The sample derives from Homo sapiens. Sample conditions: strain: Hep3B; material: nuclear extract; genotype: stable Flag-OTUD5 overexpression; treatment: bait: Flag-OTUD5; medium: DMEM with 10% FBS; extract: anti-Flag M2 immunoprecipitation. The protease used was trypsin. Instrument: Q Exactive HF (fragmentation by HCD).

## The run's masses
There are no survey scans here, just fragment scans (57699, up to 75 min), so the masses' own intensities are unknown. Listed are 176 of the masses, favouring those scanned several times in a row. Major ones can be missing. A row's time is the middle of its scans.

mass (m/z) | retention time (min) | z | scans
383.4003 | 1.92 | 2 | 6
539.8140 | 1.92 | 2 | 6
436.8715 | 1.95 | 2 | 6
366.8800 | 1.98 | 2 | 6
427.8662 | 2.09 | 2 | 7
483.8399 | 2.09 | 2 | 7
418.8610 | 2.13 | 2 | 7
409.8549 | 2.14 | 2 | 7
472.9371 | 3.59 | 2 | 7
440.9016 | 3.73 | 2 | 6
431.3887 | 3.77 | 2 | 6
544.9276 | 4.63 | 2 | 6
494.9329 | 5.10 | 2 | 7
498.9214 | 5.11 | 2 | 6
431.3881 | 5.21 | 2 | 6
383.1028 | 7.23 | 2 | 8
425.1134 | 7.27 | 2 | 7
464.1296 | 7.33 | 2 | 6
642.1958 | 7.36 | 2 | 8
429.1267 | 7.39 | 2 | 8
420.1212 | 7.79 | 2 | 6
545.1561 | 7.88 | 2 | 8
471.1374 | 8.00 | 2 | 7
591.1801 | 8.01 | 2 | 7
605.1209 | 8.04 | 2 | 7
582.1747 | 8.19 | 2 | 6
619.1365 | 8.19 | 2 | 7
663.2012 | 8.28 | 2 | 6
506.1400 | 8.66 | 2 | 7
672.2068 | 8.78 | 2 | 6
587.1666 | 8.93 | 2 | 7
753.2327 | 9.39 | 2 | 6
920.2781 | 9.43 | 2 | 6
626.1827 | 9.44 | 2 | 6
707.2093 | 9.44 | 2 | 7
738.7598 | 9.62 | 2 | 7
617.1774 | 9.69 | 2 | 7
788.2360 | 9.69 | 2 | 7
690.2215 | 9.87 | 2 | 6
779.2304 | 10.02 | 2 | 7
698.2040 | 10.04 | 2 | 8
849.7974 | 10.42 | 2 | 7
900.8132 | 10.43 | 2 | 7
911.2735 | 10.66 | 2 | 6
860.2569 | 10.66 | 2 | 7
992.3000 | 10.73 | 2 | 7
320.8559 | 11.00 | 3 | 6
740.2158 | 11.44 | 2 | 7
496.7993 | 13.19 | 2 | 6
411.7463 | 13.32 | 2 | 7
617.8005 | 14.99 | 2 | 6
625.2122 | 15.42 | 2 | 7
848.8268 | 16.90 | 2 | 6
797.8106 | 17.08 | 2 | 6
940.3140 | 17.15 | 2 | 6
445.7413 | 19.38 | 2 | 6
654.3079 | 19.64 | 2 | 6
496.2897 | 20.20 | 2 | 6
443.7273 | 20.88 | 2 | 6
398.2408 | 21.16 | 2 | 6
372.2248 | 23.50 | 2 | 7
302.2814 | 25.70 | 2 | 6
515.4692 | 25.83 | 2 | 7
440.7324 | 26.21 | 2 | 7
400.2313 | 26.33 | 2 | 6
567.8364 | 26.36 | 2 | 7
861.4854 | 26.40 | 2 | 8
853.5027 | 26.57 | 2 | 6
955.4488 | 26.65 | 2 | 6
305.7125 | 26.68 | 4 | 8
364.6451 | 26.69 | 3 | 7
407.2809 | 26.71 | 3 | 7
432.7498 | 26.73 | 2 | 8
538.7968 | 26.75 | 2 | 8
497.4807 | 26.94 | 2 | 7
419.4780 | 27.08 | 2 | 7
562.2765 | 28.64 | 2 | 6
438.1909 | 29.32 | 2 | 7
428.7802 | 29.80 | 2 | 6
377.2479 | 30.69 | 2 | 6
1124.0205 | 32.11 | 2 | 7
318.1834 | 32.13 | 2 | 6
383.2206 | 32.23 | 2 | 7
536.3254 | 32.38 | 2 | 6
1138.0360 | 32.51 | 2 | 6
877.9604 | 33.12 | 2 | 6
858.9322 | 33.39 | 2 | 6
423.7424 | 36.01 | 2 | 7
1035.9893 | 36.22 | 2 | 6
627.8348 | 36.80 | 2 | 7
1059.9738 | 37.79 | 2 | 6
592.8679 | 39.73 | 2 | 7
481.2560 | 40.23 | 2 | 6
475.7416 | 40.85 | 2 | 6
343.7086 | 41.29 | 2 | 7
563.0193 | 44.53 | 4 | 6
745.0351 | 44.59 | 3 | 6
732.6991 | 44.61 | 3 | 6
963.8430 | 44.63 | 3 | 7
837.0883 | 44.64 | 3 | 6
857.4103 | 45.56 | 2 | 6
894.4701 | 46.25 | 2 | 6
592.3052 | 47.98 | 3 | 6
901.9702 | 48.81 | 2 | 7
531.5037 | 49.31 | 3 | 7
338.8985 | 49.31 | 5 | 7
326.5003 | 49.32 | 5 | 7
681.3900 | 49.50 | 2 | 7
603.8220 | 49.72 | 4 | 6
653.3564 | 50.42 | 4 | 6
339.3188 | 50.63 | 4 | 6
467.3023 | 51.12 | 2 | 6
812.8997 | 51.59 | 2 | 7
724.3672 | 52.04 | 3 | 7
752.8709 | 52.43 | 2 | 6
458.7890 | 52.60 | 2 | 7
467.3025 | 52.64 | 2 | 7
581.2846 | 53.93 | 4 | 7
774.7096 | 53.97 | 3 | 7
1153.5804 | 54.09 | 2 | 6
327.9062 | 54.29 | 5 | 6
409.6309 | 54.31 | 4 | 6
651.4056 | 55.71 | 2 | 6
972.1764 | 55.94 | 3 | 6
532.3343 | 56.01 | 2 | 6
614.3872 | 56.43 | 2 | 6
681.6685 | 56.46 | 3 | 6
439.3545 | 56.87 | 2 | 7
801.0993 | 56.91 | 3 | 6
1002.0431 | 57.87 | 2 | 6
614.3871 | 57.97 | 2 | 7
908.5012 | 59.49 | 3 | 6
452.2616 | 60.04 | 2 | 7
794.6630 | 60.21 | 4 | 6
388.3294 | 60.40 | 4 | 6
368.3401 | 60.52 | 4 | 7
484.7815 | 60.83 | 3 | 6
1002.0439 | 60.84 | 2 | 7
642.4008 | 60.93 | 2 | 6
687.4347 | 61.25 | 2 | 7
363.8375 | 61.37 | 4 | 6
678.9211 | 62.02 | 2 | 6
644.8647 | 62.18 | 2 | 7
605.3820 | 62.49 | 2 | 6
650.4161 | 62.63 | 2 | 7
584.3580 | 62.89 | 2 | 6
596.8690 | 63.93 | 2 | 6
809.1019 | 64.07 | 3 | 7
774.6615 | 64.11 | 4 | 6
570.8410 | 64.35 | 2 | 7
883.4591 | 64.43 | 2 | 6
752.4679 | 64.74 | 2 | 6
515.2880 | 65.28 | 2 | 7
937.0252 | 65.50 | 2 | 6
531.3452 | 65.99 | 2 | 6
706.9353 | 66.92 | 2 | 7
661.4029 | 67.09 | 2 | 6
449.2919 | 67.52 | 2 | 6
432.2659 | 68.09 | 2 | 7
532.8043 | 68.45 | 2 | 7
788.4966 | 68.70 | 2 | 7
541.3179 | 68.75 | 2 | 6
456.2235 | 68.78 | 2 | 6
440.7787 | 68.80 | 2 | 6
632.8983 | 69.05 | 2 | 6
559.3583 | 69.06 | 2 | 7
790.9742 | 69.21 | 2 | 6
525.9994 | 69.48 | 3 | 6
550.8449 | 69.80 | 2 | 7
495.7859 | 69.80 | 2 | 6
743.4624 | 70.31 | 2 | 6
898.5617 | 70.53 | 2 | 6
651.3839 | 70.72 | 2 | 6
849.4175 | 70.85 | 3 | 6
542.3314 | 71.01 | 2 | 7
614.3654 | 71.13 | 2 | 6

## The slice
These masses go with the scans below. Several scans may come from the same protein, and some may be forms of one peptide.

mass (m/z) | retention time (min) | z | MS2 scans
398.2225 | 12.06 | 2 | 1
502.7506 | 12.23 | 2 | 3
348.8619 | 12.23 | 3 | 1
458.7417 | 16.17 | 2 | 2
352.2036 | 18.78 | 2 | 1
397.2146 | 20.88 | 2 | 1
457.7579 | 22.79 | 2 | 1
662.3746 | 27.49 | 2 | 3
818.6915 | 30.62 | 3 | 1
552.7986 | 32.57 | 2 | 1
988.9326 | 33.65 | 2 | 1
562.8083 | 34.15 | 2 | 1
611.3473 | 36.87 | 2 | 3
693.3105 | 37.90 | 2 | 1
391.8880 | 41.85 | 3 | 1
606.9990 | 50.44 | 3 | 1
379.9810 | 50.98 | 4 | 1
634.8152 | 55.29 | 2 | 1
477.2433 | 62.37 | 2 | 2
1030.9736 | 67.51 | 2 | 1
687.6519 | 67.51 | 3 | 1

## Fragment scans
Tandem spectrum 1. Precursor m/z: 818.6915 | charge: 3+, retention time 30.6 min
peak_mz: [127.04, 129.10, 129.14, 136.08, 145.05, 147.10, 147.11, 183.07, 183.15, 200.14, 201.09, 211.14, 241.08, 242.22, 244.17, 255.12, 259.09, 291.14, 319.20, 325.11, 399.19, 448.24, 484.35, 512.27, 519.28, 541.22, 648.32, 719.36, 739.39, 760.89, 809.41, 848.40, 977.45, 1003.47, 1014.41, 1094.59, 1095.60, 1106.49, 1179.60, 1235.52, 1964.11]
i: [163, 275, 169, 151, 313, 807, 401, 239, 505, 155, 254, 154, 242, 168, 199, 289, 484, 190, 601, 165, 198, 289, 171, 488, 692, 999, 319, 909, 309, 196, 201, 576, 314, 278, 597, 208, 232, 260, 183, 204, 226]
Ion assignments:
147.11: y1
319.20: y3
448.24: y4
519.28: y5
648.32: y6
719.36: y7
848.40: y8
977.45: y9
1106.49: y10
1235.52: y11
399.19: b4
512.27: b5
1003.47: b10
129.10: y1-H2O
200.14: y2-H2O
183.15: int(PI-CO)
201.09: int(EA)
211.14: int(PI)
241.08: int(EE-H2O)
259.09: int(EE)
Putative peptide: VSDPISTSESSEEEEEAEAETAK (99%)

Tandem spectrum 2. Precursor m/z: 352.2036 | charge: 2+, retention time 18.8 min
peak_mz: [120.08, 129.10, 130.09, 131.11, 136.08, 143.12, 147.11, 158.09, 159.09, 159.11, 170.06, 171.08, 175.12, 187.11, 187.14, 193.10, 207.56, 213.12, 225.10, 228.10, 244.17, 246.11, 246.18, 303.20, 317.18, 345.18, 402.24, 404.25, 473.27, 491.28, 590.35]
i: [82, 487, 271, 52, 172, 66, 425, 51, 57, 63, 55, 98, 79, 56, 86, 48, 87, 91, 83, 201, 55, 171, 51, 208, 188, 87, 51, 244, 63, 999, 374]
Ion assignments:
147.11: y1
246.18: y2
303.20: y3
404.25: y4
491.28: y5
590.35: y6
213.12: b2
129.10: y1-H2O
130.09: y1-NH3
473.27: y5-H2O
159.11: int(VS-CO)
187.11: int(VS)
228.10: int(STG-H2O)
246.11: int(STG)
345.18: int(VSTG)
Putative peptide: (ac)-AVSTGVK (99%)

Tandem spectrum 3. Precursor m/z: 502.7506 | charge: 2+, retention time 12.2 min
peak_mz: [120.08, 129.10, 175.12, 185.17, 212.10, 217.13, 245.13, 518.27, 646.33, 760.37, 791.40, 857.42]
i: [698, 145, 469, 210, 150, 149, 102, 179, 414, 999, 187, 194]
Ion assignments:
175.12: y1
518.27: y4
646.33: y5
760.37: y6
857.42: y7
245.13: b2
217.13: a2
212.10: int(PN)
120.08: immonium F
Putative peptide: FPNQNQTR (99%)

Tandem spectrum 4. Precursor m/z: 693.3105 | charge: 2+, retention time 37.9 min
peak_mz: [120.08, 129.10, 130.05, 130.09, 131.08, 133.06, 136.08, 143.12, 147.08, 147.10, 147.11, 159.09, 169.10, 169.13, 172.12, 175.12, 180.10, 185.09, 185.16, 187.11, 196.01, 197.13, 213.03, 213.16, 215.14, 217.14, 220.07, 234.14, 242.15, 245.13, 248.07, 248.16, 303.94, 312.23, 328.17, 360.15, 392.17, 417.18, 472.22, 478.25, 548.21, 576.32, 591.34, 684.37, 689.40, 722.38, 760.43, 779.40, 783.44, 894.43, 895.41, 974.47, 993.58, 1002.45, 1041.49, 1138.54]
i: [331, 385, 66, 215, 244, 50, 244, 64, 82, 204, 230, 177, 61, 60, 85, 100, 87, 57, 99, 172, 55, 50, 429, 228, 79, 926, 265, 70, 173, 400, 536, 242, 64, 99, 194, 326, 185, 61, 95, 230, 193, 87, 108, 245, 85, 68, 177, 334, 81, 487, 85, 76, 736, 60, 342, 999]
Ion assignments:
147.11: y1
248.16: y2
478.25: y4
591.34: y5
722.38: y6
779.40: y7
894.43: y8
1041.49: y9
1138.54: y10
248.07: b2
129.10: y1-H2O
130.09: y1-NH3
220.07: a2
360.15: int(PFD)
417.18: int(PFDG)
548.21: int(PFDGM)
120.08: immonium F
Putative peptide: SC(cam)PFDGMITETK (99%)

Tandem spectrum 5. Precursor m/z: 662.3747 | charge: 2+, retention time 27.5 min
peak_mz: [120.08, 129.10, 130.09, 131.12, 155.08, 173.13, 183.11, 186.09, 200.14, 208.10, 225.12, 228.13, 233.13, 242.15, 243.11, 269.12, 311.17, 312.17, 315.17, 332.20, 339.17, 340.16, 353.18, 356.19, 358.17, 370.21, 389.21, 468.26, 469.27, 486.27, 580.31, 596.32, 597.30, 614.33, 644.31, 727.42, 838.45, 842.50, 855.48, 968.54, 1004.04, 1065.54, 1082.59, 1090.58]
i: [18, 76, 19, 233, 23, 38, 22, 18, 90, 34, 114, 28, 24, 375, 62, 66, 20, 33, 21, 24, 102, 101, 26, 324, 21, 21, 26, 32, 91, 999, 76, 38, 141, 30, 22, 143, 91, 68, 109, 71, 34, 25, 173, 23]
Ion assignments:
332.20: y3
389.21: y4
486.27: y5
614.33: y6
727.42: y7
855.48: y8
968.54: y9
1082.59: y10
242.15: b2
356.19: b3
469.27: b4
129.10: y1-H2O
130.09: y1-NH3
200.14: y2-H2O
315.17: y3-NH3
597.30: y6-NH3
838.45: y8-NH3
225.12: b2-NH3
339.17: b3-NH3
580.31: b5-NH3
155.08: int(PG)
186.09: int(NA)
228.13: int(NL)
243.11: int(QN)
269.12: int(PGN)
340.16: int(PGNA)
370.21: int(QLQ)
Putative peptide: LQNLQLQPGNAK (99%)

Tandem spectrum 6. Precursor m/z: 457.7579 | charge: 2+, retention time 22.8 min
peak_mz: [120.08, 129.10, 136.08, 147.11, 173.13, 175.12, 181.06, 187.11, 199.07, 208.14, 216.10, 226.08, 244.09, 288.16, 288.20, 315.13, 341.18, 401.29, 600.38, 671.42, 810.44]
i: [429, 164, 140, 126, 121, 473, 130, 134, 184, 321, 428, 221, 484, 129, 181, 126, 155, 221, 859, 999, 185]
Ion assignments:
175.12: y1
288.20: y2
600.38: y5
671.42: y6
244.09: b2
315.13: b3
226.08: b2-H2O
216.10: a2
Putative peptide: DQALAQLR (95%)

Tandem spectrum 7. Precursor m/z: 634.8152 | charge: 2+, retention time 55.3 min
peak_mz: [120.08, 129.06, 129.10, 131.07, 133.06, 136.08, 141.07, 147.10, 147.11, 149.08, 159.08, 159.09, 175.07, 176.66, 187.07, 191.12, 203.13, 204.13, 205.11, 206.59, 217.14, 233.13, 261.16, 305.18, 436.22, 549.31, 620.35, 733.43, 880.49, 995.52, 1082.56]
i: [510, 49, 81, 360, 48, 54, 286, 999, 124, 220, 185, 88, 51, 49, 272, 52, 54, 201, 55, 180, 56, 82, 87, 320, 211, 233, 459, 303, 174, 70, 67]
Ion assignments:
147.11: y1
204.13: y2
305.18: y3
436.22: y4
549.31: y5
620.35: y6
733.43: y7
880.49: y8
995.52: y9
1082.56: y10
187.07: b2
129.10: y1-H2O
159.08: a2
261.16: int(FL)
120.08: immonium F
Putative peptide: ADSDFLALMTGK (99%)

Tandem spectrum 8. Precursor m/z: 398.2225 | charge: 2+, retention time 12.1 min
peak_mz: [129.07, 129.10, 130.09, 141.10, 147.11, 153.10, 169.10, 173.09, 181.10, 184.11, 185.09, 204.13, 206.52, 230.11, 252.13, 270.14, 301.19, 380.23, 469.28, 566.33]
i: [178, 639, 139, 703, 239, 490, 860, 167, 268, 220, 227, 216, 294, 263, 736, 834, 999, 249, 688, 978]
Ion assignments:
147.11: y1
204.13: y2
301.19: y3
469.28: y5
566.33: y6
129.07: b2
230.11: b3
129.10: y1-H2O
130.09: y1-NH3
252.13: int(PPG)
270.14: int(ATP)
Putative peptide: GATPAPPGK (99%)

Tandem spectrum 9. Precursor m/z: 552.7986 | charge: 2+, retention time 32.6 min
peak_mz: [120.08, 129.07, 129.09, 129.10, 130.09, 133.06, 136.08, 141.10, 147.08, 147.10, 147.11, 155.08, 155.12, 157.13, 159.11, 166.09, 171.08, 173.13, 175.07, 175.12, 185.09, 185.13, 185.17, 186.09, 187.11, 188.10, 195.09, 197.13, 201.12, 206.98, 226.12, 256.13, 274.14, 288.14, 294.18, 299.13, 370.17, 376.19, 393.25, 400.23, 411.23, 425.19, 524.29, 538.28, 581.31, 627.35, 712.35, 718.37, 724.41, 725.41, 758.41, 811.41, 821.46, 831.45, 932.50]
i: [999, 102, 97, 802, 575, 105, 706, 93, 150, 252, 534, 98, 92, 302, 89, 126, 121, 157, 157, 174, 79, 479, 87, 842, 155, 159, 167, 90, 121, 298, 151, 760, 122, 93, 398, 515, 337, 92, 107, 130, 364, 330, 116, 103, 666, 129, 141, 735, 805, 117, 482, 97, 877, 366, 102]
Ion assignments:
147.11: y1
294.18: y2
393.25: y3
718.37: y6
831.45: y7
175.07: b2
274.14: b3
581.31: b6
712.35: b7
811.41: b8
129.10: y1-H2O
130.09: y1-NH3
256.13: b3-H2O
147.08: a2
288.14: int(GMV)
425.19: int(HGMV)
120.08: immonium F
Putative peptide: SSVLHGMVFK (99%)

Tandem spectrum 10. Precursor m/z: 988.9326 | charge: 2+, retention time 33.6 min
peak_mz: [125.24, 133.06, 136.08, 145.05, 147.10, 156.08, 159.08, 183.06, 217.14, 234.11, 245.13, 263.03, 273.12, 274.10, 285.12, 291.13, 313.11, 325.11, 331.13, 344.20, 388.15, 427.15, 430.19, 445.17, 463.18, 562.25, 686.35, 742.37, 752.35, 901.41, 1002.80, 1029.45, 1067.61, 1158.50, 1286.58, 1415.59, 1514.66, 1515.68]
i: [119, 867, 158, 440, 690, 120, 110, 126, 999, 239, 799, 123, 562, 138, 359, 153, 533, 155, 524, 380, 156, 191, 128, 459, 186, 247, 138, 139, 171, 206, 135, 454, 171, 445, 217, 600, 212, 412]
Ion assignments:
133.06: y1
234.11: y2
291.13: y3
463.18: y5
562.25: y6
245.13: b2
344.20: b3
901.41: b8
1029.45: b9
1158.50: b10
1286.58: b11
1415.59: b12
1514.66: b13
273.12: y3-H2O
274.10: y3-NH3
388.15: y4-H2O
445.17: y5-H2O
752.35: b7-H2O
217.14: a2
159.08: int(AS)
331.13: int(GDGT)
Putative peptide: MIVMASHMQEQEVGDGTN (99%)

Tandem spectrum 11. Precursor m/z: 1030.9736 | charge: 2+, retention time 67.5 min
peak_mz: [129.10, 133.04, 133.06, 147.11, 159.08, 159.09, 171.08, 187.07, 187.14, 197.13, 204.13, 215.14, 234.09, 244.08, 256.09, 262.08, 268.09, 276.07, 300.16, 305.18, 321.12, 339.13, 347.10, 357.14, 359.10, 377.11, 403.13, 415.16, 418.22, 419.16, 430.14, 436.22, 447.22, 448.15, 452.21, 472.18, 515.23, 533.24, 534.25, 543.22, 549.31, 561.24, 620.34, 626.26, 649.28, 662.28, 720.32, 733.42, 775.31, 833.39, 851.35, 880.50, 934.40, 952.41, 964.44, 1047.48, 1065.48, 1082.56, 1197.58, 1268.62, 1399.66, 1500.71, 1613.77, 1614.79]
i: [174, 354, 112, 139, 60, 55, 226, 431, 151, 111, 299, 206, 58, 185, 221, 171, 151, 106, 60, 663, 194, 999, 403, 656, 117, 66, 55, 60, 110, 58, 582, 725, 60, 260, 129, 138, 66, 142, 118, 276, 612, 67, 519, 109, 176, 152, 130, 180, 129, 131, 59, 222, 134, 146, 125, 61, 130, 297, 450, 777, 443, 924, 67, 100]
Compared with scan 7, this peptide measures about 792.32 Da heavier. The peaks in common include that scan's y2, y3, y4, y5, y6, y7, y8 and y10.
Ion assignments:
147.11: y1
204.13: y2
305.18: y3
436.22: y4
549.31: y5
620.34: y6
733.42: y7
880.50: y8
1082.56: y10
1197.58: y11
1268.62: y12
1399.66: y13
1500.71: y14
187.07: b2
347.10: b3
448.15: b4
561.24: b5
662.28: b6
129.10: y1-H2O
418.22: y4-H2O
430.14: b4-H2O
543.22: b5-H2O
775.31: b7-H2O
159.08: a2
533.24: a5
187.14: int(TI-CO)
197.13: int(TI-H2O)
215.14: int(TI)
234.09: int(C(cam)T-CO)
244.08: int(C(cam)T-H2O)
262.08: int(C(cam)T)
276.07: int(DC(cam))
359.10: int(DC(cam)T-H2O)
377.11: int(DC(cam)T)
419.16: int(TMAD)
447.22: int(TITM)
133.04: immonium C(cam)
Putative peptide: ADC(cam)TITMADSDFLALMTGK (99%)

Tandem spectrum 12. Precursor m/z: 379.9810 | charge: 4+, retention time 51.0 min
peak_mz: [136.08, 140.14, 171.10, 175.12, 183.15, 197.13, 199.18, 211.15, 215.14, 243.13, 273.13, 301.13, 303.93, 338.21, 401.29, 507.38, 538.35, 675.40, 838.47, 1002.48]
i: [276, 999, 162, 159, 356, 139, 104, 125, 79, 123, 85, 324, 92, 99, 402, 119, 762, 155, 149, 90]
Ion assignments:
175.12: y1
401.29: y3
538.35: y4
675.40: y5
338.21: y5++
838.47: y6
243.13: b2
215.14: a2
183.15: int(LP-CO)
211.15: int(LP)
301.13: int(YH)
136.08: immonium Y
Putative peptide: ELLPLIYHHLLR (99%)

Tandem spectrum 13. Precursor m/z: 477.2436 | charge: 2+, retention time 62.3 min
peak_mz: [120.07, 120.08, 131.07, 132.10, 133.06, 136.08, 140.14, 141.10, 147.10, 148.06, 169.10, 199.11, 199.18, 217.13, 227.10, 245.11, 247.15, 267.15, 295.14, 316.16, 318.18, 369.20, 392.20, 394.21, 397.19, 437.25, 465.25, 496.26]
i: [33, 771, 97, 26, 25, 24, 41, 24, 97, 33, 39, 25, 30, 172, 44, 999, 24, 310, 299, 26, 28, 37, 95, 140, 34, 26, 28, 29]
Ion assignments:
148.06: y1
245.11: y2
295.14: b2
394.21: b3
465.25: b4
227.10: y2-H2O
267.15: a2
141.10: int(AP-CO)
169.10: int(AP)
316.16: int(APF)
318.18: int(FVA)
120.08: immonium F
Putative peptide: FFVAPFPE (98%)

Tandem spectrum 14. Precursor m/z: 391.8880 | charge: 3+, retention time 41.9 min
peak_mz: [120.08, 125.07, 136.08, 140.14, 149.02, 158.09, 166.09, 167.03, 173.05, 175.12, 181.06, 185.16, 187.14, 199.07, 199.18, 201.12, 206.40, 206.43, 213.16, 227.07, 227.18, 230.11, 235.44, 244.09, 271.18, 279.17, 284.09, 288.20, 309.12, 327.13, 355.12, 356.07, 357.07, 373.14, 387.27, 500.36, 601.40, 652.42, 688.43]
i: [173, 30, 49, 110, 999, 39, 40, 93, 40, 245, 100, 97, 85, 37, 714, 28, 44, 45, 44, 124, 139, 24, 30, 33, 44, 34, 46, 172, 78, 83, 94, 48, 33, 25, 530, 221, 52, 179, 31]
Ion assignments:
175.12: y1
288.20: y2
387.27: y3
500.36: y4
601.40: y5
688.43: y6
373.14: b4
158.09: y1-NH3
271.18: y2-NH3
227.07: b2-H2O
284.09: b3-H2O
355.12: b4-H2O
244.09: int(DGA)
Putative peptide: EDGAISTIVLR (99%)

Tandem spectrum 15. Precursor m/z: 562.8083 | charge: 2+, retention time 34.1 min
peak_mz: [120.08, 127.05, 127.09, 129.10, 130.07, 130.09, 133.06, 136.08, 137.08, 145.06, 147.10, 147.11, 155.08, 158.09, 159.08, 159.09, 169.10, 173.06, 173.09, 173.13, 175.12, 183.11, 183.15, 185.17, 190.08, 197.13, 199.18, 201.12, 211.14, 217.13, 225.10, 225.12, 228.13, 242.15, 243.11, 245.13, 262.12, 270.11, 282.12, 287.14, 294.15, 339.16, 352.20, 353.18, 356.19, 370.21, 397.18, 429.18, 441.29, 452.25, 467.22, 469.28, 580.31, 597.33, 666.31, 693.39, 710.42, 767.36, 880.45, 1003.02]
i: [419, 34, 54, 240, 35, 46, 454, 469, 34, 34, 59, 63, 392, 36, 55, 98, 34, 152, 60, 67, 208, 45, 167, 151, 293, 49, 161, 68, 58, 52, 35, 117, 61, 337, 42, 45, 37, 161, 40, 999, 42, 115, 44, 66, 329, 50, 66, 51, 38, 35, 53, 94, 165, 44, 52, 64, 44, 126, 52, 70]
Against scan 5, the neutral mass is about 199.13 Da lighter. The peaks in common include scan 5's b2, b3 and b4. Moved by the same mass: scan 5's y3 to 133.06 (y1 here), y4 to 190.08 (y2 here), y5 to 287.14 (y3 here).
Ion assignments:
133.06: y1
190.08: y2
287.14: y3
242.15: b2
356.19: b3
469.28: b4
597.33: b5
710.42: b6
173.06: y2-NH3
270.11: y3-NH3
397.18: y4-H2O
225.12: b2-NH3
339.16: b3-NH3
452.25: b4-NH3
580.31: b5-NH3
441.29: a4
127.09: int(PG-CO)
155.08: int(PG)
228.13: int(NL)
243.11: int(QN)
370.21: int(QLQ)
Putative peptide: LQNLQLQPGN (99%)

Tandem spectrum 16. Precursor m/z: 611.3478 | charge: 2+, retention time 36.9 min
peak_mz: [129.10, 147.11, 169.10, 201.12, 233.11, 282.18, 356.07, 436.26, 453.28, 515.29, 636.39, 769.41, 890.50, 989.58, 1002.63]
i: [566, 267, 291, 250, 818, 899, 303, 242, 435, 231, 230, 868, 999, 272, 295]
Ion assignments:
233.11: y2
769.41: y8
453.28: b4
890.50: b9
989.58: b10
436.26: b4-NH3
Putative peptide: KNPLPPSVGVVD (85%)

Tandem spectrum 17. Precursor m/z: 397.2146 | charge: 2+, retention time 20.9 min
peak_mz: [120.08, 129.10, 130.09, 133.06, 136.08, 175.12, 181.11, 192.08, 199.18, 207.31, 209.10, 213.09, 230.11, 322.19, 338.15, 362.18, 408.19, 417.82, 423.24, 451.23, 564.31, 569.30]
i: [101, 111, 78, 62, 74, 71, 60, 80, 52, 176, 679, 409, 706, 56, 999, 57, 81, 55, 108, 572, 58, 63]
Ion assignments:
133.06: y1
230.11: y2
209.10: b2
338.15: b3
451.23: b4
564.31: b5
213.09: y2-NH3
181.11: a2
Putative peptide: AHEILPN (98%)

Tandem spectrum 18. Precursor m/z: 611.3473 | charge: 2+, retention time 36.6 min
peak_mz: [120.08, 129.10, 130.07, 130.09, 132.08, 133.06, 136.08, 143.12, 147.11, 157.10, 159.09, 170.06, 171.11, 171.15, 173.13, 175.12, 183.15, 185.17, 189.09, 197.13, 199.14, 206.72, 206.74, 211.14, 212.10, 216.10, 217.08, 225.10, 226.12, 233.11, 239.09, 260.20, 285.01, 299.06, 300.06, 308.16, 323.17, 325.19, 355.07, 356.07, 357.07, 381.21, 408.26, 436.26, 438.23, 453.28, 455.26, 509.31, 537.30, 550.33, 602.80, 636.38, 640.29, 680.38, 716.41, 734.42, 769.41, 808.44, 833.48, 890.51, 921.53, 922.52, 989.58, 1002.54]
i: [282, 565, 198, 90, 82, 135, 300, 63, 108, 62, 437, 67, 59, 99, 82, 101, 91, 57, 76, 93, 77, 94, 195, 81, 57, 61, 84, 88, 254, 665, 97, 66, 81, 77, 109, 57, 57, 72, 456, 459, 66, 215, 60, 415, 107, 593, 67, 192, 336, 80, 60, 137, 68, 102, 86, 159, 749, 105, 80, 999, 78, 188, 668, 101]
Same precursor as scan 16 and at about the same time. Shared peaks include scan 16's b4, b9, b10, y2 and y8.
Ion assignments:
233.11: y2
769.41: y8
453.28: b4
550.33: b5
734.42: b7
833.48: b8
890.51: b9
989.58: b10
226.12: b2-NH3
323.17: b3-NH3
436.26: b4-NH3
716.41: b7-H2O
129.10: int(VG-CO)
157.10: int(VG)
171.15: int(VV-CO)
183.15: int(PL-CO)
199.14: int(VV)
211.14: int(PL)
212.10: int(NP)
325.19: int(NPL)
381.21: int(PPSV)
438.23: int(PPSVG)
537.30: int(PPSVGV)
Putative peptide: KNPLPPSVGVVD (99%)

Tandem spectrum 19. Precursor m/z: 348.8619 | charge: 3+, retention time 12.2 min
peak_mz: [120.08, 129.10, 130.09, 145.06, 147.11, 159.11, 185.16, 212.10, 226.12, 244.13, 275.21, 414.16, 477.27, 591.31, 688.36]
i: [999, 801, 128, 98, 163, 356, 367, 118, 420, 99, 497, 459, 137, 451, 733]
Ion assignments:
147.11: y1
275.21: y2
477.27: y4
591.31: y5
688.36: y6
145.06: b2
244.13: b3
129.10: y1-H2O
130.09: y1-NH3
226.12: b3-H2O
212.10: int(PN)
414.16: int(PNSD)
Putative peptide: GSVLPNSDKK (99%)

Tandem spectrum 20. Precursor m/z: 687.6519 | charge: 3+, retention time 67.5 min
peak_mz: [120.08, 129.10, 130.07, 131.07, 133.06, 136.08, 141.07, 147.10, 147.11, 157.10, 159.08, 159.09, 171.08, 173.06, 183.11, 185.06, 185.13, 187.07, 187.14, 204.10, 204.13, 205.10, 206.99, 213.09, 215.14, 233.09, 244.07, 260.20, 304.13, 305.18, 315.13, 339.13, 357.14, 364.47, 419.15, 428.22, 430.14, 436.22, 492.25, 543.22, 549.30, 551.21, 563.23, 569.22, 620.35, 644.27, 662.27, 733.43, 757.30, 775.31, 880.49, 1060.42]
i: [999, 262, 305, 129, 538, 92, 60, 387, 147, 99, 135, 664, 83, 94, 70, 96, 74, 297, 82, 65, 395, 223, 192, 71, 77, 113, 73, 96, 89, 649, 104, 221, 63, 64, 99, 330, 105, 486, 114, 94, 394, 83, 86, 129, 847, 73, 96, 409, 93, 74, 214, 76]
Same neutral mass as scan 11, in a different charge state and at about the same time. The peaks in common include that scan's y1, y2, y3, y4, y5, y6, y7 and y8.
Ion assignments:
147.11: y1
204.13: y2
305.18: y3
436.22: y4
549.30: y5
620.35: y6
733.43: y7
880.49: y8
187.07: b2
662.27: b6
129.10: y1-H2O
430.14: b4-H2O
543.22: b5-H2O
644.27: b6-H2O
775.31: b7-H2O
159.08: a2
185.13: int(LA)
187.14: int(TI-CO)
205.10: int(TM-CO)
215.14: int(TI)
233.09: int(TM)
304.13: int(TMA)
120.08: immonium F
Putative peptide: ADC(cam)TITMADSDFLALMTGK (99%)

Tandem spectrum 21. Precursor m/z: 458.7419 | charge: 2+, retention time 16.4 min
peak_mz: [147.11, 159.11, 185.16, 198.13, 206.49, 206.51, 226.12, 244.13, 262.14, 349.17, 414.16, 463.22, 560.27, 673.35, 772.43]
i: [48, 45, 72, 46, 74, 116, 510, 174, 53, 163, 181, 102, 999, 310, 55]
Compared with scan 19, the neutral mass is about 128.09 Da lighter. The peaks in common include that scan's b3 and y1. Shifted by that mass: that scan's y4 to 349.17 (y3 here), y5 to 463.22 (y4 here), y6 to 560.27 (y5 here).
Ion assignments:
147.11: y1
262.14: y2
349.17: y3
463.22: y4
560.27: y5
673.35: y6
772.43: y7
244.13: b3
226.12: b3-H2O
414.16: int(PNSD)
Putative peptide: GSVLPNSDK (99%)

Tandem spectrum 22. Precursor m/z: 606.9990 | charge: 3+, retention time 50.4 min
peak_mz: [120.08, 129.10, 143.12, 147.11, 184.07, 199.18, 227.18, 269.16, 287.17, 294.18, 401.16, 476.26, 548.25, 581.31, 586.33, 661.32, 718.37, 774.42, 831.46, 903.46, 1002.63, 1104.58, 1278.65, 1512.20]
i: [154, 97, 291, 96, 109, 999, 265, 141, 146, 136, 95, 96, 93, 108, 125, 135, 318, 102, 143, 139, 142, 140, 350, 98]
Against scan 9, the neutral mass is about 714.39 Da heavier. Recurring here: scan 9's y1, y2, y6 and y7.
Ion assignments:
147.11: y1
294.18: y2
581.31: y5
718.37: y6
831.46: y7
1104.58: y10
1278.65: y12
227.18: b2
129.10: y1-H2O
199.18: a2
120.08: immonium F
Putative peptide: ILGSGISSSSVLHGMVFK (90%)

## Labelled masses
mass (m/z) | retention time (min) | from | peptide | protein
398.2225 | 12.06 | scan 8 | GATPAPPGK | TCOF1
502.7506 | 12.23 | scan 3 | FPNQNQTR | COX6B1
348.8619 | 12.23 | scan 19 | GSVLPNSDKK | SCP2
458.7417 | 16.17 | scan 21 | GSVLPNSDK | SCP2
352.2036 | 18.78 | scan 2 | (ac)-AVSTGVK | UBE2V2
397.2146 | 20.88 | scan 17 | AHEILPN | CCT8
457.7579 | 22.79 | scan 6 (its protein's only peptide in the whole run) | DQALAQLR | DRC12 (rests on one peptide)
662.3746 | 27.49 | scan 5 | LQNLQLQPGNAK | SCP2
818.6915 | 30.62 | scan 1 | VSDPISTSESSEEEEEAEAETAK | TCOF1
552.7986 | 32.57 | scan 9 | SSVLHGMVFK | CCT8
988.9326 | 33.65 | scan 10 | MIVMASHMQEQEVGDGTN | CCT8
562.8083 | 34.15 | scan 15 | LQNLQLQPGN | SCP2
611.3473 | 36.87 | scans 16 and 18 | KNPLPPSVGVVD | SERBP1
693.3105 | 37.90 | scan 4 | SC(cam)PFDGMITETK | CCT8
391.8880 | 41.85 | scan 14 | EDGAISTIVLR | CCT8
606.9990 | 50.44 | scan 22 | ILGSGISSSSVLHGMVFK | CCT8
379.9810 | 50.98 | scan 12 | ELLPLIYHHLLR | TCOF1
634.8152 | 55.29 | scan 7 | ADSDFLALMTGK | SCP2
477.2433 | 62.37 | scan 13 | FFVAPFPE | CSN1S1 of Bos taurus, a contaminant
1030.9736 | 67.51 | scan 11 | ADC(cam)TITMADSDFLALMTGK | SCP2
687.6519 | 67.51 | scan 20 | ADC(cam)TITMADSDFLALMTGK | SCP2

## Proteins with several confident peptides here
- Scans 1, 8 and 12: 3 peptides of Treacle protein (TCOF1, Q13428). These scans cover residues 9-20, 78-100 and 314-322 of its 1488 residues.
- Scans 4, 9, 10, 14, 17 and 22: 6 peptides of T-complex protein 1 subunit theta (CCT8, P50990). These scans cover residues 85-102, 139-145, 207-224, 243-254 and 368-378 of its 548 residues.
- Scans 5, 7, 11, 15, 19, 20 and 21: 6 peptides of Sterol carrier protein 2 (SCP2, P22307). These scans cover residues 483-511 and 535-546 of its 547 residues.